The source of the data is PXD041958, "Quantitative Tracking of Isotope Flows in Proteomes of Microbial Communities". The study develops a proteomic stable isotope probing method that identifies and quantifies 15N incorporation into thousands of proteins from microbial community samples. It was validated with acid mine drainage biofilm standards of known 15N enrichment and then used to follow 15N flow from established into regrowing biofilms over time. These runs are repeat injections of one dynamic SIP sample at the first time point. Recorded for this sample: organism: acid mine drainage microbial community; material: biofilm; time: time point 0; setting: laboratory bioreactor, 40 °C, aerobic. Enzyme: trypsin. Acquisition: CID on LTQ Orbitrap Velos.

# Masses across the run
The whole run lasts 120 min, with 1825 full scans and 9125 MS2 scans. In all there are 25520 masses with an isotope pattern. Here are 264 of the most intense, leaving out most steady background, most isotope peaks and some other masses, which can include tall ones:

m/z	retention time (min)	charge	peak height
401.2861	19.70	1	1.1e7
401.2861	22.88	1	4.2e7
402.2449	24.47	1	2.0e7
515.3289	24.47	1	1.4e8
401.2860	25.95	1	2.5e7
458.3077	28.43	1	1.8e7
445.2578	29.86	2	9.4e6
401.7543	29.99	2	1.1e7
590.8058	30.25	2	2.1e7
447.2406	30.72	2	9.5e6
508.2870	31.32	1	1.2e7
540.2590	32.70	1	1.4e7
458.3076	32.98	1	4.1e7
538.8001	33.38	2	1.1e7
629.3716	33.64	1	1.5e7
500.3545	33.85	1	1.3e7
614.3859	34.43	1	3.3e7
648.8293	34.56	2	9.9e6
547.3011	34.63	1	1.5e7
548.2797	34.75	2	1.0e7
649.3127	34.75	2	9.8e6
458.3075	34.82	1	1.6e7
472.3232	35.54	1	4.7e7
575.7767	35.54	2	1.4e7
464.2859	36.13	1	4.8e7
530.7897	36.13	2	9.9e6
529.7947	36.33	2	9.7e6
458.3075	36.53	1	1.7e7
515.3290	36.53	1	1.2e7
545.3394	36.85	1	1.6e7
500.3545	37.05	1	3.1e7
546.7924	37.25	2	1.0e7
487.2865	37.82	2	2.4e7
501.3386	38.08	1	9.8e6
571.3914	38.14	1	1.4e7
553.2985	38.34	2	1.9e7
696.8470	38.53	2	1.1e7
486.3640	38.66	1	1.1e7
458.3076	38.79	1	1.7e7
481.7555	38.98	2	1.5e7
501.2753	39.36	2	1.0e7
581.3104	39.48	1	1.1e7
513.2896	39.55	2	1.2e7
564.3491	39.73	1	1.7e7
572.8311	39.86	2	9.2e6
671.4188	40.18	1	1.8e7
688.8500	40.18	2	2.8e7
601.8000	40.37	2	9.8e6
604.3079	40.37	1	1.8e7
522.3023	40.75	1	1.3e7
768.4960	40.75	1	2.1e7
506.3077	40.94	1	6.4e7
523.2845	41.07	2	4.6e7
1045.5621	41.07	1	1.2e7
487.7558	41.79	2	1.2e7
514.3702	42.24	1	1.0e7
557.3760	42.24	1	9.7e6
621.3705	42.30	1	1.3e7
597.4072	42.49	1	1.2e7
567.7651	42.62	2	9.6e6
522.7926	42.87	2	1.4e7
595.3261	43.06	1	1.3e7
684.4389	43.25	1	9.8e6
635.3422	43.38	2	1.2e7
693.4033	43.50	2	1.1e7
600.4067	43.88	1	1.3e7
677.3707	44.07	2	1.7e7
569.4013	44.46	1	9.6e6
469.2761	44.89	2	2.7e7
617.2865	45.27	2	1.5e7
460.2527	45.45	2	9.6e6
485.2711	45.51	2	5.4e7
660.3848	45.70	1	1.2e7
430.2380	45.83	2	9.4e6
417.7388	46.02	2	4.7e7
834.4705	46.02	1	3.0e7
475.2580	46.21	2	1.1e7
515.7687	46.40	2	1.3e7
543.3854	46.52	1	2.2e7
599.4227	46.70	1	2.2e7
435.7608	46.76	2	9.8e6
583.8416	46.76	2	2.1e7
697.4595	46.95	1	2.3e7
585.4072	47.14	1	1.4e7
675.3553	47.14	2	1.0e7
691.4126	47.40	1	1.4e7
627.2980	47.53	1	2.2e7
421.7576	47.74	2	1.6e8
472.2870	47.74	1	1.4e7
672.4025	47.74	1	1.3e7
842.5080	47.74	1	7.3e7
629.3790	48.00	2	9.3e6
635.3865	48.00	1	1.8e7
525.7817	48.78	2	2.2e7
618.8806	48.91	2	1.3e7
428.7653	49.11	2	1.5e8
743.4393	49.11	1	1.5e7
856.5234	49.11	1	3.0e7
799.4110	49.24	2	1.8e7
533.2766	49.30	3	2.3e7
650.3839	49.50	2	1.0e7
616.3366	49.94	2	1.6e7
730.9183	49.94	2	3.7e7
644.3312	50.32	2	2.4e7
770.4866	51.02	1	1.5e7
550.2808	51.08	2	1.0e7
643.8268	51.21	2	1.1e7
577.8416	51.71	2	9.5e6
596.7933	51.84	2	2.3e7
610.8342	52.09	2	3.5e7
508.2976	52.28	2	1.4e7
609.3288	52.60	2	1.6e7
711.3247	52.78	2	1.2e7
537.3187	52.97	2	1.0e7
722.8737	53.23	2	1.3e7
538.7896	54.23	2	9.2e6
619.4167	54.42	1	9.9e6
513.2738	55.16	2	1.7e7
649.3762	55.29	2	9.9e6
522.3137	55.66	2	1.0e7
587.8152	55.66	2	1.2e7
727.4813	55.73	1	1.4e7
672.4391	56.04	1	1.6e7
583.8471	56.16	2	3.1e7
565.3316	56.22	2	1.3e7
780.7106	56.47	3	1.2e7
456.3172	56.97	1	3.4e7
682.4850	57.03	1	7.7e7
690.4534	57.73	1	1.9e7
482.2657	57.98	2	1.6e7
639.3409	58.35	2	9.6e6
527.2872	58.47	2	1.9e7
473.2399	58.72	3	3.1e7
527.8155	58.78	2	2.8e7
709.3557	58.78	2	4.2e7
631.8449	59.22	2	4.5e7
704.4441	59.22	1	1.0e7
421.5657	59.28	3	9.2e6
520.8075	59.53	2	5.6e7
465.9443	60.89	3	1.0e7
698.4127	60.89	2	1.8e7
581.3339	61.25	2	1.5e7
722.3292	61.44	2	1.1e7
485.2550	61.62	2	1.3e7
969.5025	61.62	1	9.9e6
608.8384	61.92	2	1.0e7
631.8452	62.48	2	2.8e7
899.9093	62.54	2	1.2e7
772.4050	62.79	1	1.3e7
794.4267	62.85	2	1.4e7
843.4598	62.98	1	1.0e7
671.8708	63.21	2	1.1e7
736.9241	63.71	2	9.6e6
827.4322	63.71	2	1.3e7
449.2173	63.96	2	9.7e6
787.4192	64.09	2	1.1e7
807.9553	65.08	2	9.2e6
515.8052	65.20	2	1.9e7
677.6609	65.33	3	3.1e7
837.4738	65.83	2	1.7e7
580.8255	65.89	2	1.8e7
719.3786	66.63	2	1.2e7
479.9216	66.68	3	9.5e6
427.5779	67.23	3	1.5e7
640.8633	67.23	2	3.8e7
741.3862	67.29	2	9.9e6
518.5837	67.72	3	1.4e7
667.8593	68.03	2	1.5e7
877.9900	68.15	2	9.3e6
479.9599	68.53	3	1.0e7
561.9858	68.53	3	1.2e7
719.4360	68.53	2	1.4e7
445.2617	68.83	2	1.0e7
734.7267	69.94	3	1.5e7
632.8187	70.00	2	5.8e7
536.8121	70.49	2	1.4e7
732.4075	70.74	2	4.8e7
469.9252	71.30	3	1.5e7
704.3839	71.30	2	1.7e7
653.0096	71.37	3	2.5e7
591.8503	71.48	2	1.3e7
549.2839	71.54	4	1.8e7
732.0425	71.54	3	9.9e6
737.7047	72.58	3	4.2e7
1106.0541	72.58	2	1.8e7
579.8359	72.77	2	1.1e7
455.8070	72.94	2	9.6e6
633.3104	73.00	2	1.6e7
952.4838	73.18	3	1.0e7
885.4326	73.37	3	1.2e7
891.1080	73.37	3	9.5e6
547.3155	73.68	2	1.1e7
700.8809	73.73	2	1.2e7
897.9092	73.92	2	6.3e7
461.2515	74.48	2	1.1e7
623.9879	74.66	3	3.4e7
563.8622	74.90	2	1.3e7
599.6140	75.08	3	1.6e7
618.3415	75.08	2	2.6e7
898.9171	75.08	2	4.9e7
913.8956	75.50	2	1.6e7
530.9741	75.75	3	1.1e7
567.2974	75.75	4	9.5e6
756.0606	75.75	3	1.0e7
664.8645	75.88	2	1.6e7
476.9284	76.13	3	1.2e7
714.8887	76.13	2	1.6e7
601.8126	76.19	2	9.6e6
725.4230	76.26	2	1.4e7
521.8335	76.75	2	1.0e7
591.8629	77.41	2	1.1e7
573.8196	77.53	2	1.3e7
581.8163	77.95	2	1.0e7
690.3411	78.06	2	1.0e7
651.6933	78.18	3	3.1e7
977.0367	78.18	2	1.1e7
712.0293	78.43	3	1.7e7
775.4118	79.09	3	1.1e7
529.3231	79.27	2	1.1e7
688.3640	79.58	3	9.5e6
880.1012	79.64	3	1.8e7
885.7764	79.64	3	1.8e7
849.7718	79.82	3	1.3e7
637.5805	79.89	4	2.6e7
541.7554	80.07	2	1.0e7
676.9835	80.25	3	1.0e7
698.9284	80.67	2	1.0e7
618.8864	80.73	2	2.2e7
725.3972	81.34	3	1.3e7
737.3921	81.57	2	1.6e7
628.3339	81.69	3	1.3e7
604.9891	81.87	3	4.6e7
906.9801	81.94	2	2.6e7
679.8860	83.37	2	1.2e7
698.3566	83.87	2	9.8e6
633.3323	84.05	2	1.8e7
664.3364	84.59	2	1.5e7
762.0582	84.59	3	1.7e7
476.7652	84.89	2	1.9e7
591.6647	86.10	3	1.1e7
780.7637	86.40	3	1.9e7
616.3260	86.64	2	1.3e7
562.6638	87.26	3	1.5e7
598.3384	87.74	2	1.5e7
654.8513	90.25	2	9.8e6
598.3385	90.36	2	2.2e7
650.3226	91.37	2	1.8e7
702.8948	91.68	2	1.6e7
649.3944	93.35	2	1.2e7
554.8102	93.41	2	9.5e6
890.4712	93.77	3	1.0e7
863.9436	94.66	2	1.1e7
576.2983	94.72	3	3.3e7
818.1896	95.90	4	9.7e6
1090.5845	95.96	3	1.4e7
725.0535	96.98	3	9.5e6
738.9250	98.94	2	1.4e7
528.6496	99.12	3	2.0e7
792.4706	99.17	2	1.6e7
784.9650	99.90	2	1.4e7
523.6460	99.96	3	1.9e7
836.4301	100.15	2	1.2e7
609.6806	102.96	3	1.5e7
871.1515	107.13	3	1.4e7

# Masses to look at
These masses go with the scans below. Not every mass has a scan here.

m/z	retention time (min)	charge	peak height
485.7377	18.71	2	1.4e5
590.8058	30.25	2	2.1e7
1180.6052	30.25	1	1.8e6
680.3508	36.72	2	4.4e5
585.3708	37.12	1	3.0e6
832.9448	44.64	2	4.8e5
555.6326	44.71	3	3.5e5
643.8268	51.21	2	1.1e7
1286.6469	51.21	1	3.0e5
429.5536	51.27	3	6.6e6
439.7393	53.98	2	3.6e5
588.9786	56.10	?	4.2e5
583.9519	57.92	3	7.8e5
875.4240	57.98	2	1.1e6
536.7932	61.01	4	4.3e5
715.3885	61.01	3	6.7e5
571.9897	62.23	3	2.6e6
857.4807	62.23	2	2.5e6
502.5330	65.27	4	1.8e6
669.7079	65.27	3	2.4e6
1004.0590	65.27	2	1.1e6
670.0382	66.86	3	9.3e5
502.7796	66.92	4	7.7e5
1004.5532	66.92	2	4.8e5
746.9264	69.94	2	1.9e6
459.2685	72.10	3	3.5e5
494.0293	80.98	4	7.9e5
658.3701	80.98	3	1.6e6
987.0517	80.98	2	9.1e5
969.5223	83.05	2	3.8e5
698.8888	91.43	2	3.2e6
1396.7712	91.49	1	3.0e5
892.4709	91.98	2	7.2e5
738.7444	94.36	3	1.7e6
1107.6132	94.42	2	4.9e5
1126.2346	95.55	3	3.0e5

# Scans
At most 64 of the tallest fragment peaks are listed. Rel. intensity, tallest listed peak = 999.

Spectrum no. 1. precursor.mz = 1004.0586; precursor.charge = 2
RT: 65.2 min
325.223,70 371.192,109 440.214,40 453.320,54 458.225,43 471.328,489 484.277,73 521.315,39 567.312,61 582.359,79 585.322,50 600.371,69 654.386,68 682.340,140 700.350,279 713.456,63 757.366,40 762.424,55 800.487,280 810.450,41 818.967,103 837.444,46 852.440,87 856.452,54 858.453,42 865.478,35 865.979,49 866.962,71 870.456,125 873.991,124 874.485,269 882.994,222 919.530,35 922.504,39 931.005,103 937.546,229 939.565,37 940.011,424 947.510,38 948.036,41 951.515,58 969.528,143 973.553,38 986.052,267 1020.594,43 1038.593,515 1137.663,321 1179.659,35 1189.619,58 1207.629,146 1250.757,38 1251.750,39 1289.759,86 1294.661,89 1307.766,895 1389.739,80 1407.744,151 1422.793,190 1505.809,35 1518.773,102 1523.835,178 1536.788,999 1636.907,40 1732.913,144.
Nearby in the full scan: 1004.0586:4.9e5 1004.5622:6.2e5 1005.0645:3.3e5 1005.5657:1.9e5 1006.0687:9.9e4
Best hit: LEQLTDGLVTHSLEPVKK
Conf.: 99%
Competing matches: none close
Fragment annotation:
1536.79 b14
1307.77 y12
1038.59 y9
471.33 y4
1137.66 y10
800.49 y7
700.35 b6
874.49 y16-NH3^2
937.55 y8
882.99 y16^2
1422.79 y13
1523.84 y14
1407.74 b13
1207.63 b11
1732.91 b16
969.53 b9
682.34 b6-H2O
870.46 b8
873.99 y16-H2O^2
371.19 b3
931.01 b17^2
818.97 y15^2
1518.77 b14-H2O
1294.66 b12
852.44 b8-H2O
1289.76 y12-H2O
1389.74 b13-H2O
582.36 y5-H2O
484.28 b4
866.96 b16^2
325.22 int(PVK)
600.37 y5
654.39 y12^2
713.46 y6
567.31 b5-H2O
951.52 b9-H2O
1189.62 b11-H2O
762.42 y14^2
453.32 y4-H2O
585.32 b5
458.23 int(QLTD)
858.45 b16-NH3^2
810.45 y15-NH3^2
757.37 b7
947.51 y17^2
919.53 y8-H2O

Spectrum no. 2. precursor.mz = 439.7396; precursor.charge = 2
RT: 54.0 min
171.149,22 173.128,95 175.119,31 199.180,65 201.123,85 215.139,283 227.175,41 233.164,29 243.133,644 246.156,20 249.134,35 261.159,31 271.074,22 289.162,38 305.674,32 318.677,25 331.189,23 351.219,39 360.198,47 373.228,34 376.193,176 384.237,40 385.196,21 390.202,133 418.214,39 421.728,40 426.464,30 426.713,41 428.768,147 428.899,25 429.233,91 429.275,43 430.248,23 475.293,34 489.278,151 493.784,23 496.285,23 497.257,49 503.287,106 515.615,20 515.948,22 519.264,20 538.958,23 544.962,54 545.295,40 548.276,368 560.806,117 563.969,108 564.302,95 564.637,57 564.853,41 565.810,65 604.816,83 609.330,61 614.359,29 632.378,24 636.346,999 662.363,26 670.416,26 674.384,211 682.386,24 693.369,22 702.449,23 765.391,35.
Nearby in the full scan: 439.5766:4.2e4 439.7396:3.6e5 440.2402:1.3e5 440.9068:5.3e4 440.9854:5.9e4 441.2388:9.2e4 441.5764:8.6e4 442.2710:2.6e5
Best hit: IEFISNR
Conf.: 99%
Competing matches: none close
Fragment annotation:
636.35 y5
243.13 b2
215.14 a2
376.19 y3
489.28 y4
390.20 b3
503.29 b4
173.13 int(IS-CO)
201.12 int(IS)
289.16 y2
765.39 y6
475.29 a4
175.12 y1
261.16 int(FI)
233.16 int(FI-CO)
318.68 y5^2

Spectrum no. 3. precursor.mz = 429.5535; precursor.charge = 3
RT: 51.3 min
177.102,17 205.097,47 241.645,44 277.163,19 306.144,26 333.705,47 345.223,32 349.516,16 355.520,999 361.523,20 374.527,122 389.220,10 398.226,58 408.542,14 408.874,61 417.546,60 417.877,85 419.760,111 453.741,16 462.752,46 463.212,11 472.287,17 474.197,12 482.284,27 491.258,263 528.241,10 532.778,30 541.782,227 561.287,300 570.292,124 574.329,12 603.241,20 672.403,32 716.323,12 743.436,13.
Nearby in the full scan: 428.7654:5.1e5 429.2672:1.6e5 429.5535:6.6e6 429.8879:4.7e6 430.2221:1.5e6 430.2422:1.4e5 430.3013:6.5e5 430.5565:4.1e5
Best hit: FGTGEEIAHAVR
Conf.: 99%
Competing matches: none close
Fragment annotation:
561.29 y11-H2O^2
491.26 y9^2
541.78 y10^2
570.29 y11^2
398.23 y7^2
333.71 y6^2
205.10 b2
462.75 y8^2
241.65 y4^2
345.22 y3
532.78 y10-H2O^2
482.28 y4
306.14 b3
361.52 y10^3
603.24 b6-H2O
277.16 y5^2
177.10 a2
453.74 y8-H2O^2
474.20 b5-H2O
716.32 b7-H2O
389.22 y7-H2O^2

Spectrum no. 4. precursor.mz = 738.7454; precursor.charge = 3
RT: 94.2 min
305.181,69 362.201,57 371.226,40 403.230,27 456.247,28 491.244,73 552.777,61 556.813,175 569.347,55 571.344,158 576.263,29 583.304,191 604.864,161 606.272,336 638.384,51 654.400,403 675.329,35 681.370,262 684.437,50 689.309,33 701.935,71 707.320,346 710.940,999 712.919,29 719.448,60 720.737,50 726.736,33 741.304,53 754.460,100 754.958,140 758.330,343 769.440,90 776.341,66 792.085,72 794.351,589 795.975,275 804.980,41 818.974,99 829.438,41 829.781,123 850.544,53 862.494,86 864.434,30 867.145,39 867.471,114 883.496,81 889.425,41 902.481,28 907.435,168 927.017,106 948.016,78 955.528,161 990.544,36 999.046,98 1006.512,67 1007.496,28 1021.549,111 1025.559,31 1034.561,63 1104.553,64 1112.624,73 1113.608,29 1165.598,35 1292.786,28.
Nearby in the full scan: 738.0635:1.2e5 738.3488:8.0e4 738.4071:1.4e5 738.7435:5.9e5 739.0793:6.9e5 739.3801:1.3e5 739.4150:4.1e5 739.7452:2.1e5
Best hit: SIQ(deam)LKPVGTVLAVLSTDEGSAK
Conf.: 90%
Competing matches: none close
Fragment annotation:
710.94 b14^2
794.35 y8
654.40 b13^2
707.32 y7
606.27 y6
795.98 b16-H2O^2
907.44 y9
604.86 b12^2
955.53 b19^2
571.34 b5
754.96 b15^2 iso1
927.02 b18^2
754.46 b15^2
999.05 b20^2
862.49 b17^2
491.24 y5
701.94 b14-H2O^2
305.18 y3
1006.51 y10
776.34 y8-H2O
1034.56 b21^2
362.20 y4
569.35 b11^2
804.98 b16^2
889.43 y9-H2O
371.23 int(Q(deam)LK)
689.31 y7-H2O
1025.56 b21-H2O^2

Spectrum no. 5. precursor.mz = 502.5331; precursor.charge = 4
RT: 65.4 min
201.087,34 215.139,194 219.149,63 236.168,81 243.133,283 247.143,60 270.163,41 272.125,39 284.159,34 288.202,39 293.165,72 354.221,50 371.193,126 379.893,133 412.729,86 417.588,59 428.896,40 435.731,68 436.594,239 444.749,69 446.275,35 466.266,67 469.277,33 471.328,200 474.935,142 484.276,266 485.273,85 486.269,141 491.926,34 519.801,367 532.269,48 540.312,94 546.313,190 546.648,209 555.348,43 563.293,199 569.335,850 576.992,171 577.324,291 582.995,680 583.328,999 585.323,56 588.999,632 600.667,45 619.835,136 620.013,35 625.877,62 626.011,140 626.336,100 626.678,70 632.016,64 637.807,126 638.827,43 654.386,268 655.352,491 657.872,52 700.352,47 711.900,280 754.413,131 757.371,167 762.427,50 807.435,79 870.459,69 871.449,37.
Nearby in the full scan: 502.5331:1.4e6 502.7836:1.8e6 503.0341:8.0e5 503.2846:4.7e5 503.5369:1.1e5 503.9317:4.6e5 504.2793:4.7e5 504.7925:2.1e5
Same neutral mass as scan 1, in a different charge state and at about the same time. The peaks in common include scan 1's b4, b5, b6, b7, b8, y4, y12^2 and y14^2.
Best hit: LEQLTDGLVTHSLEPVKK
Conf.: 99%
Competing matches: none close
Fragment annotation:
569.34 y10^2
589.00 y16^3
519.80 y9^2
243.13 b2
711.90 y13^2
654.39 y12^2
484.28 b4
436.59 y12^3
546.65 y15^3 iso1
471.33 y4
215.14 a2
546.31 y15^3
757.37 b7
474.94 y13^3
379.89 y10^3
371.19 b3
236.17 y4^2
870.46 b8
466.27 b4-H2O
632.02 y17^3
625.88 y11^2
417.59 y11^3
585.32 b5
762.43 y14^2
700.35 b6
638.83 b12-H2O^2
469.28 y8^2

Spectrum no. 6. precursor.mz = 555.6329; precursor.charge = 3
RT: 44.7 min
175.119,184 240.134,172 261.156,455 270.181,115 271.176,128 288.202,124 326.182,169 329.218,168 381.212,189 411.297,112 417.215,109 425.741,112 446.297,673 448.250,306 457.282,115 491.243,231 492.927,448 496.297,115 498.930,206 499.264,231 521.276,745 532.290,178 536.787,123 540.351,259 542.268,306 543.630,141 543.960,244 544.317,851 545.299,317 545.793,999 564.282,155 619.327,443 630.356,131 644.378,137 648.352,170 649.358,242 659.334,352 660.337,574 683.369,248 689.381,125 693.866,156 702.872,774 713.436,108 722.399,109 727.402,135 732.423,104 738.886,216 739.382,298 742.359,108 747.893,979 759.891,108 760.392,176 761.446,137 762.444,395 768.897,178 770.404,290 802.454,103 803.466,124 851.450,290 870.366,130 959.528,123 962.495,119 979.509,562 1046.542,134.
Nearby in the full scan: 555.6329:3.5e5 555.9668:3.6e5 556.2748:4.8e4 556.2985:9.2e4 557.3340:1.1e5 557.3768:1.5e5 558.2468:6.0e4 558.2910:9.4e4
Best hit: AVEKVNEYLKTENK
Conf.: 99%
Competing matches: none close
Fragment annotation:
747.89 y12^2
702.87 b12^2
261.16 y2
619.33 y10^2
448.25 y7^2
739.38 y12-NH3^2
770.40 b7
683.37 y11^2
491.24 y4
499.26 y12^3 iso1
738.89 y12-H2O^2
498.93 y12^3
760.39 b13^2 iso1
693.87 b12-H2O^2
1046.54 b9
759.89 b13^2
732.42 y6

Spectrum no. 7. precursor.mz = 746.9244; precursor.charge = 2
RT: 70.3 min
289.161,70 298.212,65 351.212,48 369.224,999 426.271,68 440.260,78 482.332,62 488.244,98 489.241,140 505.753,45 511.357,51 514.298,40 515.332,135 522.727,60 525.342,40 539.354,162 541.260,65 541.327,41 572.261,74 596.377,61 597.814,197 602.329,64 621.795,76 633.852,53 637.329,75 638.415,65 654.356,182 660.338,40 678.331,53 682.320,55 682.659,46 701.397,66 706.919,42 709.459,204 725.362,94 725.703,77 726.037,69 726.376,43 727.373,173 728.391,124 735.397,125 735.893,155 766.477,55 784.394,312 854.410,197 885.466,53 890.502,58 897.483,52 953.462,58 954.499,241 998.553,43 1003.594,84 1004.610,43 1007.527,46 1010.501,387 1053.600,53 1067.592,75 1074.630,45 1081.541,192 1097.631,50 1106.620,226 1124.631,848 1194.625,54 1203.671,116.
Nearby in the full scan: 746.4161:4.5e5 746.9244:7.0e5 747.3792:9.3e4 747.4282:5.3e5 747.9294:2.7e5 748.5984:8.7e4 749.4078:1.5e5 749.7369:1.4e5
Best hit: LLAGALGLGGETAPPR
Conf.: 90%
Competing matches: ALILAGVDHLAENR with an M+1 precursor (prob. 10%)
The evidence is split between these peptides.
Fragment annotation under the best match:
369.22 y3
1124.63 b13
784.39 y8
954.50 y10
1106.62 b13-H2O
709.46 b8
727.37 y7
539.35 b6
1203.67 b14-H2O
440.26 y4
1067.59 y11
426.27 b5
298.21 b3
596.38 b7
766.48 b9
1053.60 b12
897.48 y9
511.36 a6
351.21 y3-H2O

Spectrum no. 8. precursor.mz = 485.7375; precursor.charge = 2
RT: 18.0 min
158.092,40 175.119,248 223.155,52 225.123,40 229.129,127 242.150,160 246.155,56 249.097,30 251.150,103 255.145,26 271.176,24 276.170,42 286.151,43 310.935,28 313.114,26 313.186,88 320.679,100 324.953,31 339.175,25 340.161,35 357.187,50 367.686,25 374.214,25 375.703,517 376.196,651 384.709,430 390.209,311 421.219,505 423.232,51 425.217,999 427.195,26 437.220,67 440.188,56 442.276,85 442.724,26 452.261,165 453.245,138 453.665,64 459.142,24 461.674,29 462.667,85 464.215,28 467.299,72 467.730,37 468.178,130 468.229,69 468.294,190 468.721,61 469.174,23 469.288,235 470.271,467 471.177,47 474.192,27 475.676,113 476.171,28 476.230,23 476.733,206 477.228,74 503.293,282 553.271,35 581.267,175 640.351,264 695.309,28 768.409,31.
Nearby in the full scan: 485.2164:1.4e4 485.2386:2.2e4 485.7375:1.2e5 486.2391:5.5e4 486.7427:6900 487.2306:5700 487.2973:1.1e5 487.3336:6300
Best hit: SDQHINTR
Conf.: 99%
Competing matches: none close
Fragment annotation:
376.20 y6-NH3^2
375.70 y6-H2O^2
384.71 y6^2
390.21 y3
503.29 y4
640.35 y5
175.12 y1
476.73 p-H2O^2
581.27 b5
468.18 b4
251.15 int(HI)
320.68 y5^2
477.23 p-NH3^2
440.19 a4
223.16 int(HI-CO)
158.09 y1-NH3
553.27 a5
768.41 y6
695.31 b6
313.11 b3-H2O

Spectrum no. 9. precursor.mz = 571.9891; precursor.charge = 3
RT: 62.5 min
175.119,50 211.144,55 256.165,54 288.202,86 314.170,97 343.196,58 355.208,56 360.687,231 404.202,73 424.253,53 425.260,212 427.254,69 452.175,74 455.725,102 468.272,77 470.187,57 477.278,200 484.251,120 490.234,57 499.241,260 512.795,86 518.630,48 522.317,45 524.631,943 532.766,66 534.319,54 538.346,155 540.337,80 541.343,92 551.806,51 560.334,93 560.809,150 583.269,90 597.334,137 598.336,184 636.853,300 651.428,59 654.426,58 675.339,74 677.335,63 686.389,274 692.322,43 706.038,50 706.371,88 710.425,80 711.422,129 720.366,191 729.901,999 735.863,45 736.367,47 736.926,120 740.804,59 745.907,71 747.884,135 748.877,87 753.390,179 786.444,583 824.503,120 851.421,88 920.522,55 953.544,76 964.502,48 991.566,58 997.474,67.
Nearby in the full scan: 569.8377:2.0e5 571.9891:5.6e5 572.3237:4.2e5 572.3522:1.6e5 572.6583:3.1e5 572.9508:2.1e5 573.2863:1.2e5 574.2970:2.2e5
Best hit: AAISVNDAGLKPVMVTK
Conf.: 90%
Competing matches: none close
Fragment annotation:
729.90 y14^2
524.63 y15^3
786.44 y15^2
636.85 y12^2
686.39 y13^2
343.20 b4
256.17 b3
424.25 b5-H2O
522.32 y10^2

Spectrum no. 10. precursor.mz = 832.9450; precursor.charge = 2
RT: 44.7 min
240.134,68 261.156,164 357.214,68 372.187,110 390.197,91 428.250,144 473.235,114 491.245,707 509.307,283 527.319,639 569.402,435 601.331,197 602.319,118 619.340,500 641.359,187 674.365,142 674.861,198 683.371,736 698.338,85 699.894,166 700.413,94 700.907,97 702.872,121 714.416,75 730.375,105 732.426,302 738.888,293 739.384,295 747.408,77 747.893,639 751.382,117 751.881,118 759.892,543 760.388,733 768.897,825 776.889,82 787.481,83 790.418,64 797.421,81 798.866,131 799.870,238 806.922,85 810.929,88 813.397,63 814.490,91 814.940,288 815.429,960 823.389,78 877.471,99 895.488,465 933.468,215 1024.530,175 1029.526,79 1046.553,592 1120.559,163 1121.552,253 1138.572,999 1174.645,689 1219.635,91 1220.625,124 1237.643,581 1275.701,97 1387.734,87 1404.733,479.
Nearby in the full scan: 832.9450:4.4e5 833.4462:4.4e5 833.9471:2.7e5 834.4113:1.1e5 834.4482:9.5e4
The same neutral mass as scan 6, at another charge and at about the same time. Shared peaks include scan 6's b9, b12^2, b13^2, y2, y4, y6, y11^2 and y12^2.
Best hit: AVEKVNEYLKTENK
Conf.: 99%
Competing matches: none close
Fragment annotation:
1138.57 y9
683.37 y11^2
760.39 b13^2 iso1
491.25 y4
1174.65 b10
747.89 y12^2
527.32 b5
1046.55 b9
1237.64 y10
759.89 b13^2
619.34 y5
1404.73 b12
895.49 y7
732.43 y6
739.38 y12-NH3^2
738.89 y12-H2O^2
509.31 b5-H2O
1121.55 y9-NH3
933.47 b8
674.86 y11-NH3^2
601.33 y5-H2O
641.36 b6
1024.53 y8
261.16 y2
1120.56 y9-H2O
428.25 b4
674.37 y11-H2O^2
1220.63 y10-NH3
702.87 b12^2
602.32 y5-NH3
751.88 b13-NH3^2 iso1
751.38 b13-NH3^2
473.24 y4-H2O
372.19 y3-H2O
877.47 y7-H2O
1275.70 b11
390.20 y3
1219.64 y10-H2O
797.42 y13^2
1029.53 b9-NH3
714.42 y6-H2O
357.21 int(VEK)

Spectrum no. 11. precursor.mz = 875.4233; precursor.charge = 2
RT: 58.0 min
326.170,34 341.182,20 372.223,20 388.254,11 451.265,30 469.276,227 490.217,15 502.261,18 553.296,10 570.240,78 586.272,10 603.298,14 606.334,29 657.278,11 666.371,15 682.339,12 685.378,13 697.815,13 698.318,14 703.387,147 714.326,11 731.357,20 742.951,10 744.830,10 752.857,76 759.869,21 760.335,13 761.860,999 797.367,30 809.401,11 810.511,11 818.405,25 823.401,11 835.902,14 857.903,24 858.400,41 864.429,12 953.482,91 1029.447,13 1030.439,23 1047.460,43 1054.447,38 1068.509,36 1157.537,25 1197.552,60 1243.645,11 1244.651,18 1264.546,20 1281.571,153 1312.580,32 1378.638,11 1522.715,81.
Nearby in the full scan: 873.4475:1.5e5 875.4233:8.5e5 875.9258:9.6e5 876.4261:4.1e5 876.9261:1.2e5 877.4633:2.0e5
Best hit: NLPLDEDSYPHPPAGK
Conf.: 99%
Competing matches: none close
Fragment annotation:
761.86 y14^2
469.28 y5
1281.57 b11
703.39 y7
953.48 y9
1522.72 y14
570.24 int(PLDED)
752.86 y14-H2O^2
1197.55 y11
1047.46 b9
1068.51 y10
326.17 int(PLD)
1312.58 y12
797.37 b7
606.33 y6
818.41 y15^2
1030.44 b9-NH3
372.22 y4
1264.55 b11-NH3
1029.45 b9-H2O
682.34 b6
809.40 y15-H2O^2
553.30 b5

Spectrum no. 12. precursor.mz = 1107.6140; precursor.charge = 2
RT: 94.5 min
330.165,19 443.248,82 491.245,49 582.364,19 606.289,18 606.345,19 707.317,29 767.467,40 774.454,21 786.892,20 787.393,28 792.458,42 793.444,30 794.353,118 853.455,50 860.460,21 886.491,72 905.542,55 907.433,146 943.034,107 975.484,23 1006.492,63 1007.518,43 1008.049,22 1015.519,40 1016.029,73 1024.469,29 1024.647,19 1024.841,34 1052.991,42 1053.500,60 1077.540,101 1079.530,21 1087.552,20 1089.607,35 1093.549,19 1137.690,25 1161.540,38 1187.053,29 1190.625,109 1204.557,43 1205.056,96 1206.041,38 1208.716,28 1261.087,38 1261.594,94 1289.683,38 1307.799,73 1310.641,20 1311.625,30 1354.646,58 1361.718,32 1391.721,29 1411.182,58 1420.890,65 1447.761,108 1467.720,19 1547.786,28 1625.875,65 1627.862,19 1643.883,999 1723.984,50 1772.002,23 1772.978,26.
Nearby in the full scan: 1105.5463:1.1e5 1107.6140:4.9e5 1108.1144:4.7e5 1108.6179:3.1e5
The same neutral mass as scan 4, in a different charge state and at about the same time. Recurring here: scan 4's y5, y7, y8, y9 and y10.
Best hit: SIQ(deam)LKPVGTVLAVLSTDEGSAK
Conf.: 95%
Competing matches: none close
Fragment annotation:
1643.88 y17
907.43 y9
794.35 y8
1190.63 y12
1447.76 y15
943.03 y19^2
1077.54 y11
443.25 b4
1307.80 b13
886.49 y18^2
1625.88 y17-H2O
1420.89 b14
1006.49 y10
1723.98 b17
491.25 y5
767.47 b7
1289.68 y13
707.32 y7
1208.72 b12
1137.69 b11
330.17 b3

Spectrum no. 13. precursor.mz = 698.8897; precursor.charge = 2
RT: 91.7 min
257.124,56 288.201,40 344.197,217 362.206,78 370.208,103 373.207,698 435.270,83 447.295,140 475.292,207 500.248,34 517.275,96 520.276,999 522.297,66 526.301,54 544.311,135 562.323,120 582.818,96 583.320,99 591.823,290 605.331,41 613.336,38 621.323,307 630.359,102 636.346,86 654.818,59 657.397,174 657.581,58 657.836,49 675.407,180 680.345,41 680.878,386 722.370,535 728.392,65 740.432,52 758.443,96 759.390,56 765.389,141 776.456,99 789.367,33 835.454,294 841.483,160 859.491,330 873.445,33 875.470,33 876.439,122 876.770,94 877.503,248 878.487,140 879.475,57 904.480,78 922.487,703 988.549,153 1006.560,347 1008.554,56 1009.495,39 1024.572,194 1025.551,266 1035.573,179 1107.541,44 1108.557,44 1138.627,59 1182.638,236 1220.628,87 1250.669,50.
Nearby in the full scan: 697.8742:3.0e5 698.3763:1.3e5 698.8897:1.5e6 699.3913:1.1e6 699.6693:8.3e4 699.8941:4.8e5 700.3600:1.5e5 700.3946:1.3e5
Best hit: LTFLSLTTFPEK
Conf.: 99%
Competing matches: none close
Fragment annotation:
520.28 y4
922.49 y8
373.21 y3
722.37 y6
1006.56 b9-H2O
859.49 b8-H2O
621.32 y5
835.45 y7
591.82 y10^2
877.50 b8
1182.64 y10
344.20 b3-H2O
475.29 b4
1024.57 b9
675.41 b6
1035.57 y9
657.40 b6-H2O
447.30 a4
544.31 b5-H2O
562.32 b5
776.46 b7
583.32 y10-H2O^2 iso1
758.44 b7-H2O
582.82 y10-H2O^2
904.48 y8-H2O
362.21 b3
1250.67 b11

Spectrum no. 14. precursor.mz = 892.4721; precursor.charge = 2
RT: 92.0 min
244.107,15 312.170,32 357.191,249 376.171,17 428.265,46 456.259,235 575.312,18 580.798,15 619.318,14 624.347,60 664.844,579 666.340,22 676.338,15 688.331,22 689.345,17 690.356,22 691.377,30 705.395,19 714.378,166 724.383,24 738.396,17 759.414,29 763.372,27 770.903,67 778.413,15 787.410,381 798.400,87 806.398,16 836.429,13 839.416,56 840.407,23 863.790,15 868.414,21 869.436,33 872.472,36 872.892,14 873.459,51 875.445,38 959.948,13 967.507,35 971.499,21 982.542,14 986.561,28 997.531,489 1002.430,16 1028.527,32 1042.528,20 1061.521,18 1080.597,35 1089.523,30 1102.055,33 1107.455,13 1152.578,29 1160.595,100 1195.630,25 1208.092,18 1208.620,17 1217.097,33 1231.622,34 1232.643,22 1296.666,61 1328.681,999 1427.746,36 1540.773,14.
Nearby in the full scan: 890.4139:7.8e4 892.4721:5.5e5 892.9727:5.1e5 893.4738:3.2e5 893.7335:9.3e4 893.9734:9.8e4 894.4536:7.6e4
Best hit: GWIVPAYPLPADLTDR
Conf.: 90%
Competing matches: none close
Fragment annotation:
1328.68 y12
664.84 y12^2
787.41 b7
357.19 b3
456.26 b4
714.38 y13^2
1160.60 y10
624.35 b6
428.27 a4
1427.75 y13
1231.62 y11
759.41 a7
244.11 b2
580.80 y10^2

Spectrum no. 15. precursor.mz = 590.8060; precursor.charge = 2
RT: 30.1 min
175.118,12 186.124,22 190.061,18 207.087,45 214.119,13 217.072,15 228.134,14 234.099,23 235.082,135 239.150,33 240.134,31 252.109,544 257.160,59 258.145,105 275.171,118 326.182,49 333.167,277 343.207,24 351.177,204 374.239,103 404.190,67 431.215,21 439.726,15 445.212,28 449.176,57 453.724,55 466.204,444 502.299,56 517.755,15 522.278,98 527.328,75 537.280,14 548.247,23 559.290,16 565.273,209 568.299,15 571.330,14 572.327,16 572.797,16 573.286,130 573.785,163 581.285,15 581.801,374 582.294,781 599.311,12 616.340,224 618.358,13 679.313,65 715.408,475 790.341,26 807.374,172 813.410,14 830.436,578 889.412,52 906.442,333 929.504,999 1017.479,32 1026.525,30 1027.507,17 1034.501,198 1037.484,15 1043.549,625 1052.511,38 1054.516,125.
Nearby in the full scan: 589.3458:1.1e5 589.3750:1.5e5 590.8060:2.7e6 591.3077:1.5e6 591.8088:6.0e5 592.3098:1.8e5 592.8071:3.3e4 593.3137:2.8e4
Best hit: HNVDVNQVQK
Conf.: 99%
Competing matches: none close
Fragment annotation:
929.50 y8
582.29 p-NH3^2
1043.55 y9
830.44 y7
252.11 b2
715.41 y6
466.20 b4
581.80 p-H2O^2
906.44 b8
333.17 b3-H2O
616.34 y5
565.27 b5
351.18 b3
1034.50 b9
807.37 b7
235.08 b2-NH3
275.17 y2
258.15 y2-NH3
374.24 y3
522.28 y9^2
404.19 b7^2
679.31 b6
257.16 y2-H2O
449.18 b4-NH3
502.30 y4
453.72 b8^2
889.41 b8-NH3
1017.48 b9-NH3
1026.53 y9-NH3
445.21 b8-NH3^2
790.34 b7-NH3
234.10 b2-H2O
548.25 b5-NH3
186.12 int(NV-CO)
517.76 b9^2
813.41 y7-NH3
228.13 int(QV)
537.28 a5
214.12 int(NV)
599.31 y5-NH3

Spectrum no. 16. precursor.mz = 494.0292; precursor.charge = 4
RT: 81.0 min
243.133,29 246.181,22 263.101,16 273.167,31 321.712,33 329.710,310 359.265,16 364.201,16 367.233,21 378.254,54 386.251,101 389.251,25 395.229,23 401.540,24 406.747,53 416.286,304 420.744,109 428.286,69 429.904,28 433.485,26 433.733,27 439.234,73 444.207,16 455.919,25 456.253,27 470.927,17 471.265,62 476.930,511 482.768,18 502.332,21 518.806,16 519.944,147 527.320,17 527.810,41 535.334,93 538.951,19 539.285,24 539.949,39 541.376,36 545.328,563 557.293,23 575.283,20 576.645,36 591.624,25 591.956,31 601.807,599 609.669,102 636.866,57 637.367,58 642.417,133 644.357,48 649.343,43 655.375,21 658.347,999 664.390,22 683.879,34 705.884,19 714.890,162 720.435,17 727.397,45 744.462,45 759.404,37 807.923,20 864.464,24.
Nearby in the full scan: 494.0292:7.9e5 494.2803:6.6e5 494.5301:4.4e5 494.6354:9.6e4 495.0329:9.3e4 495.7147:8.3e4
Best hit: KVTMDALKEGEILEGIVK
Conf.: 99%
Competing matches: none close
Fragment annotation:
658.35 b12^2
601.81 b11^2
545.33 y5
476.93 b13^3
329.71 y6^2
416.29 y4
714.89 b13^2
519.94 b14^3
609.67 b17^3
386.25 y7^2
439.23 b12^3
649.34 b12-H2O^2
759.40 b7
576.65 b16^3
273.17 y5^2
243.13 int(EI)
864.46 b16^2
401.54 b11^3
539.29 b15^3 iso1
246.18 y2
664.39 y12^2
807.92 b15^2
575.28 b5
705.88 b13-H2O^2
538.95 b15^3
527.32 y5-H2O
444.21 int(KEGE)
359.27 y3

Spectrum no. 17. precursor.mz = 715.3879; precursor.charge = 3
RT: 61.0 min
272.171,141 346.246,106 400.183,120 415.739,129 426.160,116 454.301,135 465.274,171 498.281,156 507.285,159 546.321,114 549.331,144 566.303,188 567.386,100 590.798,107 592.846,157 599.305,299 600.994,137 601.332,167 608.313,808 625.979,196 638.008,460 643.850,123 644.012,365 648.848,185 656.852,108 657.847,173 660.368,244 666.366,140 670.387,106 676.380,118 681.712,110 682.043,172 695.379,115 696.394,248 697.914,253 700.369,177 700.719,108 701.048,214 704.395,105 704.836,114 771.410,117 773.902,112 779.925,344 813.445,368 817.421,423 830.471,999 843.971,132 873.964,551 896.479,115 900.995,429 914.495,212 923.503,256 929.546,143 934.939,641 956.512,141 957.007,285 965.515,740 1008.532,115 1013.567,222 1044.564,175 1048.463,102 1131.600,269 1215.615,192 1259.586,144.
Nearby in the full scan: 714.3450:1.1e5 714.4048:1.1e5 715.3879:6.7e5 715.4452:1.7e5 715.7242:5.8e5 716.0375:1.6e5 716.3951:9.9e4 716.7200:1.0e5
Best hit: TLENKQVTVSDVLGNAEAKK
Conf.: 99%
Competing matches: none close
Fragment annotation:
830.47 y8
608.31 b11^2
965.52 y18^2
901.00 y17^2
813.45 b7
644.01 y18^3
779.93 y15^2
599.31 b11-H2O^2
957.01 y18-NH3^2
1131.60 y11
660.37 y6
1013.57 b9
914.50 b8
1215.62 b11
566.30 y11^2
648.85 b12-H2O^2
700.37 y7-NH3
1044.56 y10
657.85 b12^2
465.27 y9^2
601.33 y17^3 iso1
507.29 b9^2
498.28 b9-H2O^2
929.55 y9
956.51 y18-H2O^2
666.37 y13^2
600.99 y17^3
843.97 y16^2
415.74 y8^2
771.41 y15-NH3^2
896.48 b8-H2O
546.32 y5
346.25 y3

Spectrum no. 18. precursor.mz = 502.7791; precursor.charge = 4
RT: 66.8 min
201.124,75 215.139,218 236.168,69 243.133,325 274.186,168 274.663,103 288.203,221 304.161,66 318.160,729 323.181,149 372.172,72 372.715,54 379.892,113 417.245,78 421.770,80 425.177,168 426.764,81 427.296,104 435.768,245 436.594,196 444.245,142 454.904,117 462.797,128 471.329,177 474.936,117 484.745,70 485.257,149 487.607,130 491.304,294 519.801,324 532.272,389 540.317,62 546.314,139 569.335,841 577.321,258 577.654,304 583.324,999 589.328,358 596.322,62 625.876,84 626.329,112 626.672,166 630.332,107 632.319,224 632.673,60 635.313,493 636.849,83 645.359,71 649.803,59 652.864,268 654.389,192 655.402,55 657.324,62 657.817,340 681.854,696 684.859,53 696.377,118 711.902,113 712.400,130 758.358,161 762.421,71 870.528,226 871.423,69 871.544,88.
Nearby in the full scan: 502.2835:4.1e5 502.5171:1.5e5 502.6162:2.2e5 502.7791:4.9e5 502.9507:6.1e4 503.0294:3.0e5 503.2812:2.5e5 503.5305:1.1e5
Against scan 5, the neutral mass is about 0.98 Da heavier. Recurring here: that scan's y10^3, y11^2, y12^2, y12^3, y13^2, y13^3, y14^2 and y15^3. Shifted by that mass, divided by the ion's charge: that scan's b3 to 372.17, b4 to 485.26, b7 to 758.36, y16^3 to 589.33.
Best hit: LEQ(deam)LTDGLVTHSLEPVKK
Conf.: 98%
Competing matches: none close
Fragment annotation:
569.34 y10^2
589.33 y16^3
243.13 b2
519.80 y9^2
215.14 a2
436.59 y12^3
654.39 y12^2
471.33 y4
758.36 b7
485.26 b4
546.31 y15^3
712.40 y13^2 iso1
474.94 y13^3
711.90 y13^2
379.89 y10^3
625.88 y11^2
372.17 b3
762.42 y14^2
236.17 y4^2

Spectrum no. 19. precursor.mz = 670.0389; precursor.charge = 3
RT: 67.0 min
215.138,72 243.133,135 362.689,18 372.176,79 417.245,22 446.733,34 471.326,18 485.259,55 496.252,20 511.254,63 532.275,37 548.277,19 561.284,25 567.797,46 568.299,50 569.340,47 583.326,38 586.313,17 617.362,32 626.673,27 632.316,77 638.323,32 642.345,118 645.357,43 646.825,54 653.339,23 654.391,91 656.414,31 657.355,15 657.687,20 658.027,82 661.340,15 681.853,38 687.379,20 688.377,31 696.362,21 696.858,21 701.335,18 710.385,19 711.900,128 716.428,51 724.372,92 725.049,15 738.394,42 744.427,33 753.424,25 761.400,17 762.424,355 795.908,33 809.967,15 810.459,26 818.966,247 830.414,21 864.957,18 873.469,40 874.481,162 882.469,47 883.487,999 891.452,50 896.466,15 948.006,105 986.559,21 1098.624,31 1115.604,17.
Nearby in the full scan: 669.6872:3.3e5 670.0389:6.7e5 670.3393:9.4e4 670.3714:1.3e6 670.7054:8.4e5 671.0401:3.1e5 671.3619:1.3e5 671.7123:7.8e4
The same neutral mass as scan 18, in a different charge state and at about the same time. Shared peaks include that scan's b2, b3, b4, y4, y10^2, y12^2, y13^2 and y14^2.
Best hit: LEQ(deam)LTDGLVTHSLEPVKK
Conf.: 90%
Competing matches: none close
Fragment annotation:
883.49 y16^2
762.42 y14^2
818.97 y15^2
874.48 y16-H2O^2
243.13 b2
711.90 y13^2
948.01 y17^2
654.39 y12^2
372.18 b3
215.14 a2
485.26 b4
568.30 b5-H2O
569.34 y10^2
617.36 y11-NH3^2
810.46 y15-NH3^2
753.42 y14-H2O^2
696.86 b13-NH3^2 iso1
696.36 b13-NH3^2
701.34 b6
471.33 y4
586.31 b5
809.97 y15-H2O^2

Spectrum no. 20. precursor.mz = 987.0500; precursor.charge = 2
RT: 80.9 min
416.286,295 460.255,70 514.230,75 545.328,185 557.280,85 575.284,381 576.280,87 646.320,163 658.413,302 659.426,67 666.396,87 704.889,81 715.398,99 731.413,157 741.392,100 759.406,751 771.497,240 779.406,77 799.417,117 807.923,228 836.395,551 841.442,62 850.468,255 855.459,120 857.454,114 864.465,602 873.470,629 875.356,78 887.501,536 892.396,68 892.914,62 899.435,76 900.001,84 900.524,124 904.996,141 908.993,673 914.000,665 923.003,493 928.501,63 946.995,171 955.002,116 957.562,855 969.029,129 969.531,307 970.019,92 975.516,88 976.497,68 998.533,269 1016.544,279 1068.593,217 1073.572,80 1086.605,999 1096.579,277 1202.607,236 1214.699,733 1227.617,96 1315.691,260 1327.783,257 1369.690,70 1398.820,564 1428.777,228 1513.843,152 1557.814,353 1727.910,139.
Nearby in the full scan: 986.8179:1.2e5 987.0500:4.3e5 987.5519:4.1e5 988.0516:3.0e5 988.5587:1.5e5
The same neutral mass as scan 16, in a different charge state and at about the same time. The peaks in common include that scan's b5, b7, b15^2, b16^2, y4 and y5.
Best hit: KVTMDALKEGEILEGIVK
Conf.: 99%
Competing matches: none close
Fragment annotation:
1086.61 y10
957.56 y9
759.41 b7
1214.70 y11
914.00 b17^2
873.47 y16^2
864.47 b16^2
1398.82 y13
887.50 b8
923.00 y17^2
575.28 b5
1557.81 b14
658.41 y6
416.29 y4
1016.54 b9
998.53 b9-H2O
1315.69 b12
1327.78 y12
771.50 y7
1202.61 b11
807.92 b15^2
1428.78 b13
1068.59 y10-H2O
545.33 y5
646.32 b6
731.41 a7
1513.84 y14
905.00 b17-H2O^2
1727.91 b16
855.46 b16-H2O^2
799.42 b15-NH3^2
741.39 b7-H2O
1073.57 b10
779.41 b14^2
460.26 b4

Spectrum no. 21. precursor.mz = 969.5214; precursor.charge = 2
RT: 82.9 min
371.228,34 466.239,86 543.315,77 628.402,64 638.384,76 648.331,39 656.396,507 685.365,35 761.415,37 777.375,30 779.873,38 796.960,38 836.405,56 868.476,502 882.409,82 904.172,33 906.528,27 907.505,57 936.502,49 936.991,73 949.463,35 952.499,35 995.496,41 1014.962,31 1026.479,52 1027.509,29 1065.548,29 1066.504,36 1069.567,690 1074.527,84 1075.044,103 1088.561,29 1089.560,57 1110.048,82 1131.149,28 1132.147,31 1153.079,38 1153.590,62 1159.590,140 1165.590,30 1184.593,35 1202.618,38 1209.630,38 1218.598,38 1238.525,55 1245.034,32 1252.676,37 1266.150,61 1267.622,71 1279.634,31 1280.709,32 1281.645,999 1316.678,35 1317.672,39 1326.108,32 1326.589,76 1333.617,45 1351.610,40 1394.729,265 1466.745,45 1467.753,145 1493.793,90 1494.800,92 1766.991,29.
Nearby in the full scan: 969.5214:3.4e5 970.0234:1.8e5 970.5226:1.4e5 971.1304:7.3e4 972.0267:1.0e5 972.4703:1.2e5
Best hit: KESVVLPDPSTVFLYSR with an M+1 precursor
Conf.: 90%
Competing matches: none close
Fragment annotation:
1281.65 y11
1069.57 y9
656.40 b6
868.48 b8
1394.73 y12
1494.80 y13 iso1
1493.79 y13
543.32 b5
638.38 b6-H2O
628.40 a6
1252.68 b12
1184.59 y10
685.37 y5

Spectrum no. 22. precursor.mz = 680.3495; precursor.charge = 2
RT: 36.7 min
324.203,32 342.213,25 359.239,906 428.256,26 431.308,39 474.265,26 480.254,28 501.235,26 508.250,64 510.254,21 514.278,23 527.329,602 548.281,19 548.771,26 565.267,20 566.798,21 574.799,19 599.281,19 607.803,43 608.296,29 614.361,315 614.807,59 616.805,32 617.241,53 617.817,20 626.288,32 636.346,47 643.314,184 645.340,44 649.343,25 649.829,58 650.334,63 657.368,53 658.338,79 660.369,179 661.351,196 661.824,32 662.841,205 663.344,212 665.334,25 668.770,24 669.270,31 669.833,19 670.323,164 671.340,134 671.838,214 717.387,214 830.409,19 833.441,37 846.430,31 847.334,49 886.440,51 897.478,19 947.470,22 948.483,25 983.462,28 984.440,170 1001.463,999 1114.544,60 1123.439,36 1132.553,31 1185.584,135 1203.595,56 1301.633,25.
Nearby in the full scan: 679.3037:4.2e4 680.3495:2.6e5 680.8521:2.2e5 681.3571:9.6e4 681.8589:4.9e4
Best hit: RAGQTEGSVDLAR
Conf.: 99%
Competing matches: none close
Fragment annotation:
1001.46 b10
359.24 y3
671.84 p-NH3^2
717.39 y7
643.31 b6
660.37 y6
984.44 b10-NH3
1185.58 b12
671.34 p-H2O^2
1114.54 b11
1203.60 y12
886.44 b9
626.29 b6-NH3
846.43 y8
1132.55 y11
474.27 y4
548.77 b11-H2O^2
501.24 b10^2
342.21 y3-NH3
947.47 y9

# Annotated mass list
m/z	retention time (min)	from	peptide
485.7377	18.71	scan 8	SDQHINTR
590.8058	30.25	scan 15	HNVDVNQVQK
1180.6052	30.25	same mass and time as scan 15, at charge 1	HNVDVNQVQK
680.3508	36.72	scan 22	RAGQTEGSVDLAR
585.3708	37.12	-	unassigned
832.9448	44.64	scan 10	AVEKVNEYLKTENK
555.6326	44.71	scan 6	AVEKVNEYLKTENK
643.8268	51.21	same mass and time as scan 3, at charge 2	FGTGEEIAHAVR
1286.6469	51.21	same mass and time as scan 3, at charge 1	FGTGEEIAHAVR
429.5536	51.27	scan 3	FGTGEEIAHAVR
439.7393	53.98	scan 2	IEFISNR
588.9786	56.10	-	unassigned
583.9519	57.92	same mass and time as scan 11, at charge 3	NLPLDEDSYPHPPAGK
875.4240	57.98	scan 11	NLPLDEDSYPHPPAGK
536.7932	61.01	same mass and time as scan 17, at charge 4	TLENKQVTVSDVLGNAEAKK
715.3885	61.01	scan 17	TLENKQVTVSDVLGNAEAKK
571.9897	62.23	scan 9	AAISVNDAGLKPVMVTK
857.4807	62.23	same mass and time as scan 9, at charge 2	AAISVNDAGLKPVMVTK
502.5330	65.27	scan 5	LEQLTDGLVTHSLEPVKK
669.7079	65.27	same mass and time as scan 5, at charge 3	LEQLTDGLVTHSLEPVKK
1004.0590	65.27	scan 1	LEQLTDGLVTHSLEPVKK
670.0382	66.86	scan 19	LEQ(deam)LTDGLVTHSLEPVKK
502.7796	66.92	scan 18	LEQ(deam)LTDGLVTHSLEPVKK
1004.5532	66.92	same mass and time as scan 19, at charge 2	LEQ(deam)LTDGLVTHSLEPVKK
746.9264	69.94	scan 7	LLAGALGLGGETAPPR
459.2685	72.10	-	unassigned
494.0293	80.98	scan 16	KVTMDALKEGEILEGIVK
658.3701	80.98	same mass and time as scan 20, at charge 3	KVTMDALKEGEILEGIVK
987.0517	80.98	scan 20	KVTMDALKEGEILEGIVK
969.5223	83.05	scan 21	KESVVLPDPSTVFLYSR with an M+1 precursor
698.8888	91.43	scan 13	LTFLSLTTFPEK
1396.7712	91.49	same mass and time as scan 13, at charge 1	LTFLSLTTFPEK
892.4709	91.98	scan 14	GWIVPAYPLPADLTDR
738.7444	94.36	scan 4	SIQ(deam)LKPVGTVLAVLSTDEGSAK
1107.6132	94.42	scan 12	SIQ(deam)LKPVGTVLAVLSTDEGSAK
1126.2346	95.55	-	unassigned